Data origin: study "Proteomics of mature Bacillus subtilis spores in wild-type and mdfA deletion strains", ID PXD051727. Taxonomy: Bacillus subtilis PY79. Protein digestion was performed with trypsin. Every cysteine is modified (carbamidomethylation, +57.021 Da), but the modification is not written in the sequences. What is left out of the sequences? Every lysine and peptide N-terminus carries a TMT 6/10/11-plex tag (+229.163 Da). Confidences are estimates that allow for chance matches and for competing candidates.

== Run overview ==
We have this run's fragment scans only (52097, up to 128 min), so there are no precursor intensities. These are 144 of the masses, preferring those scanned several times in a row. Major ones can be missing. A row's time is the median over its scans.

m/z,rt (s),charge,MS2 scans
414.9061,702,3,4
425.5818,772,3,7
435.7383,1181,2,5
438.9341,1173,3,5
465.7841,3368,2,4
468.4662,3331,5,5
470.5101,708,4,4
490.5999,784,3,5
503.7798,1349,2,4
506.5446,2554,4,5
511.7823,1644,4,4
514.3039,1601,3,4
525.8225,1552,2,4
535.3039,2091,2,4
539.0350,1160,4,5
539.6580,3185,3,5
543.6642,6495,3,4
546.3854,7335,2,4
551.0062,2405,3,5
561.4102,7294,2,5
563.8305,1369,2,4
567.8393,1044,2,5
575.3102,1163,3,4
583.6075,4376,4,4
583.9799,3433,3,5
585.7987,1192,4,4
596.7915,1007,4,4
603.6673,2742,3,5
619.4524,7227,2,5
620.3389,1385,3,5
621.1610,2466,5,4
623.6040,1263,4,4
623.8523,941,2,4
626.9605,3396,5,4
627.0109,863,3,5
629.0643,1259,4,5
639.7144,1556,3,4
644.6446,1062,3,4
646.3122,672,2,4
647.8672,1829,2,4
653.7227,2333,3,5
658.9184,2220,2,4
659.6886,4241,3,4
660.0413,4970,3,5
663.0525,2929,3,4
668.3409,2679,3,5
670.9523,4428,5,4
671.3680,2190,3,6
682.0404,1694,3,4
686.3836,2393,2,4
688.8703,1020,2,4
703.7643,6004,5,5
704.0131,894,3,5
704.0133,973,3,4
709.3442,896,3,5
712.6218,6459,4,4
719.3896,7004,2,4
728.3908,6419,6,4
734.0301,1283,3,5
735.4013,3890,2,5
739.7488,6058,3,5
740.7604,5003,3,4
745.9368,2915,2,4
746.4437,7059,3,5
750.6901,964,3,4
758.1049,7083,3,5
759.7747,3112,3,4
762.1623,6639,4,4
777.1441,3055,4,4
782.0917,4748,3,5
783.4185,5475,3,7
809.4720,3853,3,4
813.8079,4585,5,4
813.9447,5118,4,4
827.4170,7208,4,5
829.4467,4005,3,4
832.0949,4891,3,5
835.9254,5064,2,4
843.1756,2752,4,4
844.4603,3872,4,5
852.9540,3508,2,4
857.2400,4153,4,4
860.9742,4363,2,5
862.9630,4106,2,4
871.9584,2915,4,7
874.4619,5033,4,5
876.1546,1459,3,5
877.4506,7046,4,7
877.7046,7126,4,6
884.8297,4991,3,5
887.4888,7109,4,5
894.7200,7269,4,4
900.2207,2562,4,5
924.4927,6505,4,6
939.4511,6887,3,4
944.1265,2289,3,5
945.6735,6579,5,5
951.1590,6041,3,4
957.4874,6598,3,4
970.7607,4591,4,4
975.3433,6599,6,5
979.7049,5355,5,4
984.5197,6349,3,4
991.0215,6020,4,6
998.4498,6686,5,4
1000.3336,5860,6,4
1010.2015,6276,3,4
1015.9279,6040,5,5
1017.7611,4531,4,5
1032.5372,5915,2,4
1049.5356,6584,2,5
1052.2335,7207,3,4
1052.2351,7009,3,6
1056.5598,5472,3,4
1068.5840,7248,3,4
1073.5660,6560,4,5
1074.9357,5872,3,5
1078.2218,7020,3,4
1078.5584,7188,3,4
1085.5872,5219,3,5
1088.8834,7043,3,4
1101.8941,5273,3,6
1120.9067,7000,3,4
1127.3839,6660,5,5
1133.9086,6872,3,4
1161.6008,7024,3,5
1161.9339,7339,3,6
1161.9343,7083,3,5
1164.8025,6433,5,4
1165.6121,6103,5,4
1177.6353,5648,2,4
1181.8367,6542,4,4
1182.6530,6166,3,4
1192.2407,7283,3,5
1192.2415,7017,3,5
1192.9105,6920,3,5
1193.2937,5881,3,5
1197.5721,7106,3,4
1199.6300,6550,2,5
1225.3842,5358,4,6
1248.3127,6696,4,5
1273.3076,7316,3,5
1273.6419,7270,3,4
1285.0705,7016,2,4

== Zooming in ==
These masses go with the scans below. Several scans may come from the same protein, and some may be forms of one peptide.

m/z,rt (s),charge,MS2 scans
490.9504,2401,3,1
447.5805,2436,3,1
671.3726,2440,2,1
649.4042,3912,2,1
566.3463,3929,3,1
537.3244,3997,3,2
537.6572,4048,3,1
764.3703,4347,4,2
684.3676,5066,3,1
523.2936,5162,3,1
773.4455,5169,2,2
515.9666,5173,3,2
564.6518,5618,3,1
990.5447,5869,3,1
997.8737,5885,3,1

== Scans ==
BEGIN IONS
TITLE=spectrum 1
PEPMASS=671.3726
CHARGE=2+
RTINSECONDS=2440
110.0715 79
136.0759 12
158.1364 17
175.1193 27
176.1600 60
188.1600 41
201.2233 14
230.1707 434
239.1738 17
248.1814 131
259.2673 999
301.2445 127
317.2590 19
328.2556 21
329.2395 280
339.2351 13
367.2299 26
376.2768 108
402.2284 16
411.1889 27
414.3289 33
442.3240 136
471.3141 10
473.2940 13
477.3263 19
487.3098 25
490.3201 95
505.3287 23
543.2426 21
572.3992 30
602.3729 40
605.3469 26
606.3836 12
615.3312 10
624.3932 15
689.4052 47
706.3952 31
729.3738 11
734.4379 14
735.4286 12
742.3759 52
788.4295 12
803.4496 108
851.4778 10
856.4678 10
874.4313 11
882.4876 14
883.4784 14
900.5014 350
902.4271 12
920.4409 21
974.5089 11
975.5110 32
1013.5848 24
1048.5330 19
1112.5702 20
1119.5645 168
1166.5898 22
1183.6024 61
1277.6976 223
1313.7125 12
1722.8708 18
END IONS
Rank 1: HWGLQVSER selected as M+1 (0.45)
Source protein: Branched-chain-amino-acid aminotransferase 2 (ilvK, P39576), if the peptide is right
Annotated peaks:
110.0715  immonium H
175.1193  y1
230.1707  tag ion
339.2351  a1
367.2299  b1
788.4295  y7
851.4778  b5
974.5089  y8
975.5110  y8 13C

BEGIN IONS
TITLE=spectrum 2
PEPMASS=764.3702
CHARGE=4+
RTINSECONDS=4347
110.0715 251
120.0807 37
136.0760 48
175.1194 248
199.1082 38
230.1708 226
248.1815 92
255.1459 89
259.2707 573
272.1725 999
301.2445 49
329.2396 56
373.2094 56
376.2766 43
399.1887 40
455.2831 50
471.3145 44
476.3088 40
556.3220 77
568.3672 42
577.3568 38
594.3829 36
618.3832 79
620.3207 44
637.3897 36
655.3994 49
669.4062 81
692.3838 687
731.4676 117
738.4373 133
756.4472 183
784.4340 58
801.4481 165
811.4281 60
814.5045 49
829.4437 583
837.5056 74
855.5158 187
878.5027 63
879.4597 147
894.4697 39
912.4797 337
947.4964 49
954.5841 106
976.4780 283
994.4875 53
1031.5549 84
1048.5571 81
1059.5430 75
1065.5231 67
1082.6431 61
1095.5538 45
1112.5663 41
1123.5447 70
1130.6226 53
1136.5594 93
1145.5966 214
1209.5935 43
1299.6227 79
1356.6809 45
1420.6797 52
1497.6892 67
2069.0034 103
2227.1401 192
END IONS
Rank 1: VFTDHM(+15.99)FVM(+15.99)DYAADKGWYDPR (0.90)
Source protein: Branched-chain-amino-acid aminotransferase 2 (ilvK, P39576)
Annotated peaks:
110.0715  immonium H
120.0807  immonium F
136.0760  immonium Y
175.1194  y1
230.1708  tag ion
255.1459  y2-17
272.1725  y2
301.2445  a1
329.2396  b1
476.3088  b2
577.3568  b3
692.3838  b4
801.4481  a5
811.4281  b5-18
829.4437  b5
912.4797  b6-64
976.4780  b6
1059.5430  b7-64
1095.5538  a7
1123.5447  b7
1420.6797  b10-64

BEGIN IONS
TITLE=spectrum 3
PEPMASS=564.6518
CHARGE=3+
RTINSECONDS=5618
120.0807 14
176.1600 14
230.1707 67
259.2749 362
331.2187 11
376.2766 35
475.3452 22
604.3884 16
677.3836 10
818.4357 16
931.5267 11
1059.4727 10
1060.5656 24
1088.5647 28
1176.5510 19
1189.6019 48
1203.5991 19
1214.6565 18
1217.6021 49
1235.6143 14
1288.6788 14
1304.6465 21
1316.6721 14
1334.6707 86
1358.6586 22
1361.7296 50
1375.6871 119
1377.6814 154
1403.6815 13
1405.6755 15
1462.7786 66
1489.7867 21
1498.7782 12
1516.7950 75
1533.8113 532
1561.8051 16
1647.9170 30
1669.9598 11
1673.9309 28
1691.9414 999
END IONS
Rank 1: no reliable match

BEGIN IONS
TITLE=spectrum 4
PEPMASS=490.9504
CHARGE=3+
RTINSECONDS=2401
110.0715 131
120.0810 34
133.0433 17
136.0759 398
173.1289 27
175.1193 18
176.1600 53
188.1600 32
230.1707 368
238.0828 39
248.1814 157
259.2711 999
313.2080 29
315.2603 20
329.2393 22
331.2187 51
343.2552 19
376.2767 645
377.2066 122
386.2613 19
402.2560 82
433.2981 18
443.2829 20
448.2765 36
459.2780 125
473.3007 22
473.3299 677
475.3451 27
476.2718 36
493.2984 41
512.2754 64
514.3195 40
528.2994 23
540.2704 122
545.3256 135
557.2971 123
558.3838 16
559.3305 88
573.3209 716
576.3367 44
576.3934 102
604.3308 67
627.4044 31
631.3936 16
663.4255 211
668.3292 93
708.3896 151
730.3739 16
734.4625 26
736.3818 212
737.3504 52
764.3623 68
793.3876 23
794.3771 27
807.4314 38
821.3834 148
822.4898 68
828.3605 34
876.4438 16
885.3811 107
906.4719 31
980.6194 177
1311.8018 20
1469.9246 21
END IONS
Rank 1: TAGNYASSLK selected as M+1 (0.99)
Source protein: Branched-chain-amino-acid aminotransferase 2 (ilvK, P39576)
Annotated peaks:
136.0759  immonium Y
230.1707  tag ion
331.2187  b1
376.2767  y1
402.2560  b2
459.2780  b3
545.3256  a4
558.3838  y3-18
573.3209  b4
576.3934  y3
663.4255  y4
708.3896  a5
734.4625  y5
736.3818  b5
876.4438  b7-18

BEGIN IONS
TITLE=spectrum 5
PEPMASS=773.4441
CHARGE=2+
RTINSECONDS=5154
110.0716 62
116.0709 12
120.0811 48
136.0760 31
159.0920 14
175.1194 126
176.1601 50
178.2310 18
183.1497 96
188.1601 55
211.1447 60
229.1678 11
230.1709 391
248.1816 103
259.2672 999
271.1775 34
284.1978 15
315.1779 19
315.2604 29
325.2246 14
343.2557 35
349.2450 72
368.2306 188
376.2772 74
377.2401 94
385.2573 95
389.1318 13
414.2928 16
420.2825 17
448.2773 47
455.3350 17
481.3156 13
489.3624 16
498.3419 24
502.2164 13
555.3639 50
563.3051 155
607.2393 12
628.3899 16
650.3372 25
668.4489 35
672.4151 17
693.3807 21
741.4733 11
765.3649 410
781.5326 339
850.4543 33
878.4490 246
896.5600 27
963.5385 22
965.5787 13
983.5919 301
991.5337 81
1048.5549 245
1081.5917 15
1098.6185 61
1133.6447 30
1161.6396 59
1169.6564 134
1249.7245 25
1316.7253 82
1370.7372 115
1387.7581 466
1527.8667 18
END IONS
Rank 1: FADSDLIGLPIR (0.99)
Source protein: Proline--tRNA ligase (proS, O31755)
Annotated peaks:
120.0811  immonium F
175.1194  y1
183.1497  internal LP-28
211.1447  internal LP
230.1709  tag ion
271.1775  y2-17
284.1978  internal LIG
349.2450  a1
368.2306  y3-17
377.2401  b1
385.2573  y3
389.1318  internal ADSD
420.2825  a2
448.2773  b2
481.3156  y4-17
498.3419  y4
555.3639  y5
563.3051  b3
650.3372  b4
668.4489  y6
765.3649  b5
781.5326  y7
850.4543  a6
878.4490  b6
896.5600  y8
963.5385  a7
965.5787  y9-18
983.5919  y9
991.5337  b7
1048.5549  b8
1081.5917  y10-17
1098.6185  y10
1133.6447  a9
1161.6396  b9
1169.6564  y11

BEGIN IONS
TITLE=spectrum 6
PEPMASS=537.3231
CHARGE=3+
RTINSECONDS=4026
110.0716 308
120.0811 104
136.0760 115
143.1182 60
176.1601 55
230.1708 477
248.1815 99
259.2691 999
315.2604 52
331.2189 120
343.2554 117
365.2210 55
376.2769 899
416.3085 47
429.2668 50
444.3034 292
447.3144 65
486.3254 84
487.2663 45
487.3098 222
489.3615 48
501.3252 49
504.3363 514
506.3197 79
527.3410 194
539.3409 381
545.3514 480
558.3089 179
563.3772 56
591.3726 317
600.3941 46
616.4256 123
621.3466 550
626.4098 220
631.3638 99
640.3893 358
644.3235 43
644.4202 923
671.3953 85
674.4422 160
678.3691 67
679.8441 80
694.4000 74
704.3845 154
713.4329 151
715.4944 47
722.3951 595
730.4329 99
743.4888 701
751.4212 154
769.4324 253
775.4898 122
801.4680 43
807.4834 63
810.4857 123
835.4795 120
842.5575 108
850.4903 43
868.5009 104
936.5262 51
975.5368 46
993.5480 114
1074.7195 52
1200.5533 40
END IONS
Rank 1: LYDTITGIQK (0.99)
Source protein: Branched-chain-amino-acid aminotransferase 2 (ilvK, P39576)
Annotated peaks:
136.0760  immonium Y
230.1708  tag ion
315.2604  a1
343.2554  b1
376.2769  y1
486.3254  y2-18
487.3098  y2-17
504.3363  y2
506.3197  b2
600.3941  y3-17
621.3466  b3
674.4422  y4
694.4000  a4
704.3845  b4-18
722.3951  b4
775.4898  y5
807.4834  a5
835.4795  b5
936.5262  b6
975.5368  b7-18
993.5480  b7
Likely interfering peptide: TITVVVETYK, charge 3, m/z 537.66; its peaks: b2 444.3034, y2 539.3409, b3 545.3514, y3 640.3893, b4 644.4202, b5 743.4888, y4 769.4324, b6 842.5575, y5 868.5009

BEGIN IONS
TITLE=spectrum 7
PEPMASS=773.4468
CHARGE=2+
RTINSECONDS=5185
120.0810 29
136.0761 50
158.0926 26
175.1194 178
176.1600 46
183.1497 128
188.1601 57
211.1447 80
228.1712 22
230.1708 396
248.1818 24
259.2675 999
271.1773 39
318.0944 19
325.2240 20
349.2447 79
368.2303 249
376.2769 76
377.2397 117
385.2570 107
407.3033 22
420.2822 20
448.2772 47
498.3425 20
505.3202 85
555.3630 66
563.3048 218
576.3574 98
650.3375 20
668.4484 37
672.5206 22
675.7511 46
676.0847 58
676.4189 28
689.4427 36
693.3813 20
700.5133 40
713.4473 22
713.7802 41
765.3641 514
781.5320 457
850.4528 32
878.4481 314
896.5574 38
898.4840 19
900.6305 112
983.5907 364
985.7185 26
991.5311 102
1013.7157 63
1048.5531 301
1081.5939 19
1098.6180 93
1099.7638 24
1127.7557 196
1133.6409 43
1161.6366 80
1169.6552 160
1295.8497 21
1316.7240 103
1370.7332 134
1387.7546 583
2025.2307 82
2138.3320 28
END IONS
The same precursor as scan 5. Recurring here: that scan's y4, y5, y6, y7, y8, y9, y10 and y11.
Rank 1: FADSDLIGLPIR (0.99)
Source protein: Proline--tRNA ligase (proS, O31755)
Annotated peaks:
120.0810  immonium F
158.0926  y1-17
175.1194  y1
183.1497  internal LP-28
211.1447  internal LP
230.1708  tag ion
271.1773  y2-17
318.0944  internal DSD
349.2447  a1
368.2303  y3-17
377.2397  b1
385.2570  y3
420.2822  a2
448.2772  b2
498.3425  y4
555.3630  y5
563.3048  b3
650.3375  b4
668.4484  y6
765.3641  b5
781.5320  y7
850.4528  a6
878.4481  b6
896.5574  y8
983.5907  y9
991.5311  b7
1048.5531  b8
1081.5939  y10-17
1098.6180  y10
1133.6409  a9
1161.6366  b9
1169.6552  y11

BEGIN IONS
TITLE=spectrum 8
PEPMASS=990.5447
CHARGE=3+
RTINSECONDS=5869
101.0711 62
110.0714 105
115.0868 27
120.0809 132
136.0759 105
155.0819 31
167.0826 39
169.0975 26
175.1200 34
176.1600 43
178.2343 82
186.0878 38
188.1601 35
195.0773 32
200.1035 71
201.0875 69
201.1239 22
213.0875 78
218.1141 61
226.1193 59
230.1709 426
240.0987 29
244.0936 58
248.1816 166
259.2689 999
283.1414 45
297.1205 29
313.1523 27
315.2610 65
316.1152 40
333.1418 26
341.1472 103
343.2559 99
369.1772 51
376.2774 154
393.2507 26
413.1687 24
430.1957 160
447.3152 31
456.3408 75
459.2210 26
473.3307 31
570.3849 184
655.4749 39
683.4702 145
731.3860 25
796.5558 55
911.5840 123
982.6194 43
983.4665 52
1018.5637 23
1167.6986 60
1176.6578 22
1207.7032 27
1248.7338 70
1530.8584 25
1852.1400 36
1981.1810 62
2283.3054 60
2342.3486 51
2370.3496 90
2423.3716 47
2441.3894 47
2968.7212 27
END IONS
Rank 1: LLNIIDANAVLDKESSQSAVPDQA (0.99)
Source protein: Chemotaxis protein CheW (cheW, P39802)
Annotated peaks:
101.0711  immonium Q
200.1035  y2-18
201.0875  y2-17
218.1141  y2
230.1709  tag ion
315.2610  a1
316.1152  y3-17
333.1418  y3
341.1472  internal PDQ
343.2559  b1
413.1687  y4-17
430.1957  y4
456.3408  b2
570.3849  b3
655.4749  a4
683.4702  b4
796.5558  b5
911.5840  b6
982.6194  b7
1167.6986  b9
1176.6578  b18-18^2
1852.1400  b13
1981.1810  b14
2283.3054  b17
2342.3486  a18
2370.3496  b18
2423.3716  b19-18
2441.3894  b19

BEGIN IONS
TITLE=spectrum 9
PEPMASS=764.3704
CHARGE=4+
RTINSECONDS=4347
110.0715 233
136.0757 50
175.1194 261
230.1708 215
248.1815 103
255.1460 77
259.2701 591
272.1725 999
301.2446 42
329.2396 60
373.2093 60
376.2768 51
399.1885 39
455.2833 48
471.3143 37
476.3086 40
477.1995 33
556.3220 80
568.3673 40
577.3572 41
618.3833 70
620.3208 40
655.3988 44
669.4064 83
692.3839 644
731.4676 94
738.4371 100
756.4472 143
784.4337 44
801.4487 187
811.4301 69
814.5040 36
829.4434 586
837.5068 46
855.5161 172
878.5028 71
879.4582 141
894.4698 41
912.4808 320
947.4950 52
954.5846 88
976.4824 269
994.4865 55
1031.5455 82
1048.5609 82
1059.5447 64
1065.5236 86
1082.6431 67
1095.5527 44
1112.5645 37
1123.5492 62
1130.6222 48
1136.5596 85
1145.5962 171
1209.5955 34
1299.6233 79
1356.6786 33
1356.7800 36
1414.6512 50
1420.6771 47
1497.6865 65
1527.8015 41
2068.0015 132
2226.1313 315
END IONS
The same precursor as scan 2 and at about the same time. Recurring here: scan 2's b2, b3, b4, b5, b6, b7, y1 and y2.
Rank 1: VFTDHM(+15.99)FVM(+15.99)DYAADKGWYDPR (0.90)
Source protein: Branched-chain-amino-acid aminotransferase 2 (ilvK, P39576)
Annotated peaks:
110.0715  immonium H
136.0757  immonium Y
175.1194  y1
230.1708  tag ion
255.1460  y2-17
272.1725  y2
301.2446  a1
329.2396  b1
476.3086  b2
577.3572  b3
692.3839  b4
801.4487  a5
811.4301  b5-18
829.4434  b5
912.4808  b6-64
976.4824  b6
1059.5447  b7-64
1095.5527  a7
1123.5492  b7
1420.6771  b10-64

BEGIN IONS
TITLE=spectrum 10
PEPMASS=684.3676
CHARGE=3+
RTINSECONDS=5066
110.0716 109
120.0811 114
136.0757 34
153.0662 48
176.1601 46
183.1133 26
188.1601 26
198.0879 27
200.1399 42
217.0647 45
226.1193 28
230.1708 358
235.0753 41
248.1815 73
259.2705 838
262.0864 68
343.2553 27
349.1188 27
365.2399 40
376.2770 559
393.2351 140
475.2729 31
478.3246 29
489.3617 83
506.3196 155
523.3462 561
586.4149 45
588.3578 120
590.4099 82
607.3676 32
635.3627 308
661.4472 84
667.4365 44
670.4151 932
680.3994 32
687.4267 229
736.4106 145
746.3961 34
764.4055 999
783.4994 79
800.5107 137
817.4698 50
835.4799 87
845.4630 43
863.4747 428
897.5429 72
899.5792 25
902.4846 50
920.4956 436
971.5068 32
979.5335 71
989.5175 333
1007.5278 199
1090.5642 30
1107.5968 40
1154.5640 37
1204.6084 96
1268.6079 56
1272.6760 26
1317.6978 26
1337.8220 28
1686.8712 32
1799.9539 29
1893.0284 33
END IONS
Rank 1: YIEEVGSM(+15.99)NIFFK (0.99)
Source protein: Branched-chain-amino-acid aminotransferase 2 (ilvK, P39576)
Annotated peaks:
120.0811  immonium F
136.0757  immonium Y
217.0647  internal SM(+15.99)-18
230.1708  tag ion
235.0753  internal SM(+15.99)
262.0864  internal M(+15.99)N
349.1188  internal SM(+15.99)N
365.2399  a1
376.2770  y1
393.2351  b1
478.3246  a2
506.3196  b2
523.3462  y2
607.3676  a3
635.3627  b3
670.4151  y3
736.4106  a4
746.3961  b4-18
764.4055  b4
783.4994  y4
835.4799  a5
845.4630  b5-18
863.4747  b5
897.5429  y5
902.4846  b6-18
920.4956  b6
979.5335  a7
989.5175  b7-18
1007.5278  b7
1090.5642  b8-64
1154.5640  b8
1204.6084  b9-64
1268.6079  b9
1317.6978  b10-64

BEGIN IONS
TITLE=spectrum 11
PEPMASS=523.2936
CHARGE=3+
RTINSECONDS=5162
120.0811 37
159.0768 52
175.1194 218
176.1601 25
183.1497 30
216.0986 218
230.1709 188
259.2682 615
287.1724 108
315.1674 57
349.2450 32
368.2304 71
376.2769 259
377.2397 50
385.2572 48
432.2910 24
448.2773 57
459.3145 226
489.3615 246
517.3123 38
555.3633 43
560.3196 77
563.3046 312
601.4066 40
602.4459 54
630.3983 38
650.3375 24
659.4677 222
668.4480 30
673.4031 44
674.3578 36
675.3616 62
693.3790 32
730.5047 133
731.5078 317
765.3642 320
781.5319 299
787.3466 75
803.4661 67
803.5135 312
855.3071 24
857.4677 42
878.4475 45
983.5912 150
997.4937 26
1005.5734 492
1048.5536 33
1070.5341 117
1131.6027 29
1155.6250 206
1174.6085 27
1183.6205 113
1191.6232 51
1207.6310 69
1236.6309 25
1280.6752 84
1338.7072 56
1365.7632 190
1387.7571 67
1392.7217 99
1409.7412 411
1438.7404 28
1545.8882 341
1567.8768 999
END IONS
Against scan 7, the neutral mass is about 21.98 Da heavier. The peaks in common include that scan's b2, b3, b4, y1, y3, y5, y6 and y7. Shifted by that mass: that scan's b5 to 787.3466, b8 to 1070.5341, b9 to 1183.6205, y9 to 1005.5734.
Rank 1: FADSDLIGLPIR with a sodium ion in place of a proton (+21.982 Da) (unlocalised) (0.90)
Source protein: Proline--tRNA ligase (proS, O31755)
Annotated peaks:
120.0811  immonium F
175.1194  y1
230.1709  tag ion
349.2450  a1
368.2304  y3-17
377.2397  b1
385.2572  y3
448.2773  b2
555.3633  y5
563.3046  b3
650.3375  b4
668.4480  y6
781.5319  y7
787.3466  b5
1005.5734  y9
1070.5341  b8
1155.6250  a9
1174.6085  y11-17
1183.6205  b9
1280.6752  b10
1567.8768  parent

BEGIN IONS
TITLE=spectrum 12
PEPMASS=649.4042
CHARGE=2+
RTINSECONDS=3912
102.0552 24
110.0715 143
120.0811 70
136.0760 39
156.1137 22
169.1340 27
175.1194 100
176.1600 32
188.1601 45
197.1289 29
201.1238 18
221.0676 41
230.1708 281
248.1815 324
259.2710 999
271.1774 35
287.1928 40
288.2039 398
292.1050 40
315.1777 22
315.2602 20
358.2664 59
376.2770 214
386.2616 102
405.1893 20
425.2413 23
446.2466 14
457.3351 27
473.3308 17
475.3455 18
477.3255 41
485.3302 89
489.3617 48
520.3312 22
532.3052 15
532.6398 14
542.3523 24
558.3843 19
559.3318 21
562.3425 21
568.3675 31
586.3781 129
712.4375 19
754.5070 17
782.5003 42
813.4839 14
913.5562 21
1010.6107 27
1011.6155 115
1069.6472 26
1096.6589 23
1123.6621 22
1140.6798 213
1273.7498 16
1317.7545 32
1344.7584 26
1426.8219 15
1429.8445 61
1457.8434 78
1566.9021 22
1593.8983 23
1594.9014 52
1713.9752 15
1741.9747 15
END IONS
Rank 1: GVVTPVIDLR (0.99)
Source protein: Chemotaxis protein CheW (cheW, P39802)
Annotated peaks:
175.1194  y1
230.1708  tag ion
271.1774  y2-17
287.1928  b1
288.2039  y2
358.2664  a2
386.2616  b2
425.2413  internal PVID
457.3351  a3
485.3302  b3
558.3843  a4
568.3675  b4-18
586.3781  b4
712.4375  y6
754.5070  a6
782.5003  b6
813.4839  y7
1010.6107  b8
1011.6155  y9

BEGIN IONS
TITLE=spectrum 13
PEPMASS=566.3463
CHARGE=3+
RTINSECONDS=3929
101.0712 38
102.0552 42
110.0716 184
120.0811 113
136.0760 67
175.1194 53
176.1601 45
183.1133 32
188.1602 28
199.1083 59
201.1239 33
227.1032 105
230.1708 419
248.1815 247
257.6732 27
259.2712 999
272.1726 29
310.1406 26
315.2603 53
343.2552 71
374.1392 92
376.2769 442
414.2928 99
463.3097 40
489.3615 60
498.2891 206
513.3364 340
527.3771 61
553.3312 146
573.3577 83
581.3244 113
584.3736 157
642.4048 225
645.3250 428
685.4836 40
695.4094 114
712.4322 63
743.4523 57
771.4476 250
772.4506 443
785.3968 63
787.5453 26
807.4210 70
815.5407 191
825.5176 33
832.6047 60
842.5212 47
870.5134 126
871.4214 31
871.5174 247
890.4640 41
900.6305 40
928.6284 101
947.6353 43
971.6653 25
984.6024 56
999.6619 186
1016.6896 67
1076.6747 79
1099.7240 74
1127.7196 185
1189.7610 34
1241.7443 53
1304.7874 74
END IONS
Rank 1: IAIDEVIQAHK selected as M+2 (0.99)
Source protein: Branched-chain-amino-acid aminotransferase 2 (ilvK, P39576)
Annotated peaks:
101.0712  immonium Q
102.0552  immonium E
110.0716  immonium H
230.1708  tag ion
315.2603  a1
343.2552  b1
376.2769  y1
414.2928  b2
513.3364  y2
527.3771  b3
584.3736  y3
642.4048  b4
695.4094  y4-17
712.4322  y4
743.4523  a5
771.4476  b5
772.4506  b5 13C
825.5176  y5
842.5212  a6
870.5134  b6
871.5174  b6 13C

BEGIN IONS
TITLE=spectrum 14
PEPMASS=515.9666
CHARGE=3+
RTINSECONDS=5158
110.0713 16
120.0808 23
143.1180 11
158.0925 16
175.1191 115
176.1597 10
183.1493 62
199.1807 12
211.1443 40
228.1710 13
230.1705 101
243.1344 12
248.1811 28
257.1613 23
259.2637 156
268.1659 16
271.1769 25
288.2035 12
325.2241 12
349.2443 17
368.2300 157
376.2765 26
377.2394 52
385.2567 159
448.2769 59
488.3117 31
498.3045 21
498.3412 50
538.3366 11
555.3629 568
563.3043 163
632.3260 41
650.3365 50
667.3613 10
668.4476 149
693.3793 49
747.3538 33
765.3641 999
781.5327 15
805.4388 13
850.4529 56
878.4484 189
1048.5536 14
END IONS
The same neutral mass as scan 7, at another charge and at about the same time. The peaks in common include that scan's b6, b8, y1, y3, y4, y5, y6 and y7.
Rank 1: FADSDLIGLPIR (0.99)
Source protein: Proline--tRNA ligase (proS, O31755)
Annotated peaks:
120.0808  immonium F
158.0925  y1-17
175.1191  y1
183.1493  internal LP-28
211.1443  internal LP
230.1705  tag ion
268.1659  internal GLP
271.1769  y2-17
288.2035  y2
349.2443  a1
368.2300  y3-17
377.2394  b1
385.2567  y3
448.2769  b2
498.3412  y4
538.3366  y5-17
555.3629  y5
563.3043  b3
632.3260  b4-18
650.3365  b4
668.4476  y6
747.3538  b5-18
765.3641  b5
781.5327  y7
850.4529  a6
878.4484  b6
1048.5536  b8

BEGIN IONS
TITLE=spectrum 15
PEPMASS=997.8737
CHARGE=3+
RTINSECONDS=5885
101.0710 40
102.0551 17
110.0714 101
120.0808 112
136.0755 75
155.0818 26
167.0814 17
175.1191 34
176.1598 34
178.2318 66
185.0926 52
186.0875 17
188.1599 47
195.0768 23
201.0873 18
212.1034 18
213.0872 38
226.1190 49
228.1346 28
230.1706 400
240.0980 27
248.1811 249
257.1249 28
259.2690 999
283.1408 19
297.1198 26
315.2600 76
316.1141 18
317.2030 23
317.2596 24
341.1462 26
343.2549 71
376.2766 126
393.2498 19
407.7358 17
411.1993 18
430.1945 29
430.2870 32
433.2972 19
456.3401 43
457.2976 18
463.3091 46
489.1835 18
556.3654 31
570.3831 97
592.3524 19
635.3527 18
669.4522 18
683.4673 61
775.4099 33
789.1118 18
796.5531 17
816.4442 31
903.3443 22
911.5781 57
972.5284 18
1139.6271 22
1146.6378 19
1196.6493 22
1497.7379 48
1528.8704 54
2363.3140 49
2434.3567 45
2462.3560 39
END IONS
Rank 1: LLNIIDANAVLDKESSQSAVPDQA + a sodium ion in place of a proton (+21.982 Da) (site open) (0.40)
Source protein: Chemotaxis protein CheW (cheW, P39802), if the peptide is right
Annotated peaks:
101.0710  immonium Q
102.0551  immonium E
201.0873  y2-17
230.1706  tag ion
315.2600  a1
316.1141  y3-17
343.2549  b1
430.1945  y4
456.3401  b2
570.3831  b3
683.4673  b4
796.5531  b5
911.5781  b6

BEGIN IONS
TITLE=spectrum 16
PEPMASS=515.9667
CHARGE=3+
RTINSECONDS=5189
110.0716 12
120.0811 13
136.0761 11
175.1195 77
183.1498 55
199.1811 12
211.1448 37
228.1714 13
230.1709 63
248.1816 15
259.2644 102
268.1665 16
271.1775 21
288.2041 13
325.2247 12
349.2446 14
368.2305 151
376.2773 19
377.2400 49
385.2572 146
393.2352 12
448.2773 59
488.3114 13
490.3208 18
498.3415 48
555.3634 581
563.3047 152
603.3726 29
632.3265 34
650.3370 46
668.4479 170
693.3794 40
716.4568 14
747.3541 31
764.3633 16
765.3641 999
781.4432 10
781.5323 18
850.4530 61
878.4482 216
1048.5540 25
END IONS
Same precursor as scan 14. Recurring here: scan 14's b8, y1, y2, y3, y4, y5, y6 and y7.
Rank 1: FADSDLIGLPIR (0.99)
Source protein: Proline--tRNA ligase (proS, O31755)
Annotated peaks:
120.0811  immonium F
175.1195  y1
183.1498  internal LP-28
211.1448  internal LP
230.1709  tag ion
268.1665  internal GLP
271.1775  y2-17
288.2041  y2
349.2446  a1
368.2305  y3-17
377.2400  b1
385.2572  y3
448.2773  b2
498.3415  y4
555.3634  y5
563.3047  b3
632.3265  b4-18
650.3370  b4
668.4479  y6
747.3541  b5-18
765.3641  b5
781.5323  y7
850.4530  a6
878.4482  b6
1048.5540  b8

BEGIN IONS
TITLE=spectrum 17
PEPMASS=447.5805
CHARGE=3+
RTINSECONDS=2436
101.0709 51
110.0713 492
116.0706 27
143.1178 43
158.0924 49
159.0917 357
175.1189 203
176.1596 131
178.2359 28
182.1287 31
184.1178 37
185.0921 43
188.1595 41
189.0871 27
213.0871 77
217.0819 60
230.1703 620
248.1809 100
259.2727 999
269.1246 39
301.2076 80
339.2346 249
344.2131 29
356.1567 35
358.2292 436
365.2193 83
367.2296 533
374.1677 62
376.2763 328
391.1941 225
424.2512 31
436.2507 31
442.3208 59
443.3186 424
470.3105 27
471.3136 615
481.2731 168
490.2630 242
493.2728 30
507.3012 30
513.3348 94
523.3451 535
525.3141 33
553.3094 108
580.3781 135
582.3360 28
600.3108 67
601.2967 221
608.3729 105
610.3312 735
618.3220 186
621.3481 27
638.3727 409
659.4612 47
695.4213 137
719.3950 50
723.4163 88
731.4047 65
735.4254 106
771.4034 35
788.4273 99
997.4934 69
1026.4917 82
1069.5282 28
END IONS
Rank 1: HWGLQVSER (0.99)
Source protein: Branched-chain-amino-acid aminotransferase 2 (ilvK, P39576)
Annotated peaks:
101.0709  immonium Q
110.0713  immonium H
158.0924  y1-17
159.0917  immonium W
175.1189  y1
184.1178  b1^2
230.1703  tag ion
339.2346  a1
367.2296  b1
374.1677  y3-17
391.1941  y3
490.2630  y4
525.3141  a2
553.3094  b2
582.3360  a3
600.3108  y5-18
601.2967  y5-17
610.3312  b3
618.3220  y5
695.4213  a4
723.4163  b4
731.4047  y6
771.4034  y7-17
788.4273  y7

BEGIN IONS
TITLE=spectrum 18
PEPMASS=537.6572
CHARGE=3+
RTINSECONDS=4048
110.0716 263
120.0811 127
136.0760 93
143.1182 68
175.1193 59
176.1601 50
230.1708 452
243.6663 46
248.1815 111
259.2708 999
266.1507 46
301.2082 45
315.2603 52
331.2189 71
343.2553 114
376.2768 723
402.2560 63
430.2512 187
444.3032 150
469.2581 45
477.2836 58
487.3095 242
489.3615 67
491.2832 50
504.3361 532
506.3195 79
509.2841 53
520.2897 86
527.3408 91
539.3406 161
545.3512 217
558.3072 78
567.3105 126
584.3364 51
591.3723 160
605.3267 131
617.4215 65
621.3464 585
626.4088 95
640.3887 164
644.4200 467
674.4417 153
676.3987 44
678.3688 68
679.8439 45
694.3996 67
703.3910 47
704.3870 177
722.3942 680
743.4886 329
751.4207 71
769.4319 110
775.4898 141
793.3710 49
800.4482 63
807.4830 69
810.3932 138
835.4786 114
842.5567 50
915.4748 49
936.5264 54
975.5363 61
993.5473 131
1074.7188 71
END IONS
Rank 1: LYDTITGIQK selected as M+1 (0.99)
Source protein: Branched-chain-amino-acid aminotransferase 2 (ilvK, P39576)
Annotated peaks:
136.0760  immonium Y
230.1708  tag ion
315.2603  a1
343.2553  b1
376.2768  y1
487.3095  y2-17
504.3361  y2
506.3195  b2
617.4215  y3
621.3464  b3
674.4417  y4
694.3996  a4
704.3870  b4-18
722.3942  b4
775.4898  y5
807.4830  a5
835.4786  b5
936.5264  b6
975.5363  b7-18
993.5473  b7

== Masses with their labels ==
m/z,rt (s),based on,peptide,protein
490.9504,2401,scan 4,TAGNYASSLK selected as M+1,ilvK
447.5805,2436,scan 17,HWGLQVSER,ilvK
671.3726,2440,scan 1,HWGLQVSER selected as M+1 (only a guess),"ilvK, if the peptide is right"
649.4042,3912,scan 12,GVVTPVIDLR,cheW
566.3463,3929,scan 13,IAIDEVIQAHK selected as M+2,ilvK
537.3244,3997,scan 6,LYDTITGIQK,ilvK
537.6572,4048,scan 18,LYDTITGIQK selected as M+1,ilvK
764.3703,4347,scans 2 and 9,VFTDHM(+15.99)FVM(+15.99)DYAADKGWYDPR,ilvK
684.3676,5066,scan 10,YIEEVGSM(+15.99)NIFFK,ilvK
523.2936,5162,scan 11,FADSDLIGLPIR + a sodium ion in place of a proton (+21.982 Da) (site open),proS
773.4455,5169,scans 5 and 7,FADSDLIGLPIR,proS
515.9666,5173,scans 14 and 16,FADSDLIGLPIR,proS
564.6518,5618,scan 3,no label,-
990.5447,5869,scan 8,LLNIIDANAVLDKESSQSAVPDQA,cheW
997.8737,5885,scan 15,LLNIIDANAVLDKESSQSAVPDQA with a sodium ion in place of a proton (+21.982 Da); the site is not settled (only a guess),"cheW, if the peptide is right"

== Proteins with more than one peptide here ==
- Scans 2, 4, 6, 9, 10, 13, 17 and 18: 6 peptides of Branched-chain-amino-acid aminotransferase 2 (ilvK, P39576). These scans cover residues 28-48, 198-207, 230-242, 271-279, 281-291 and 334-343 of its 363 residues. Scan 1 may belong here too.
- Scans 8 and 12: 2 peptides of Chemotaxis protein CheW (cheW, P39802). These scans cover residues 55-64 and 133-156 of its 156 residues. Scan 15 may belong here too.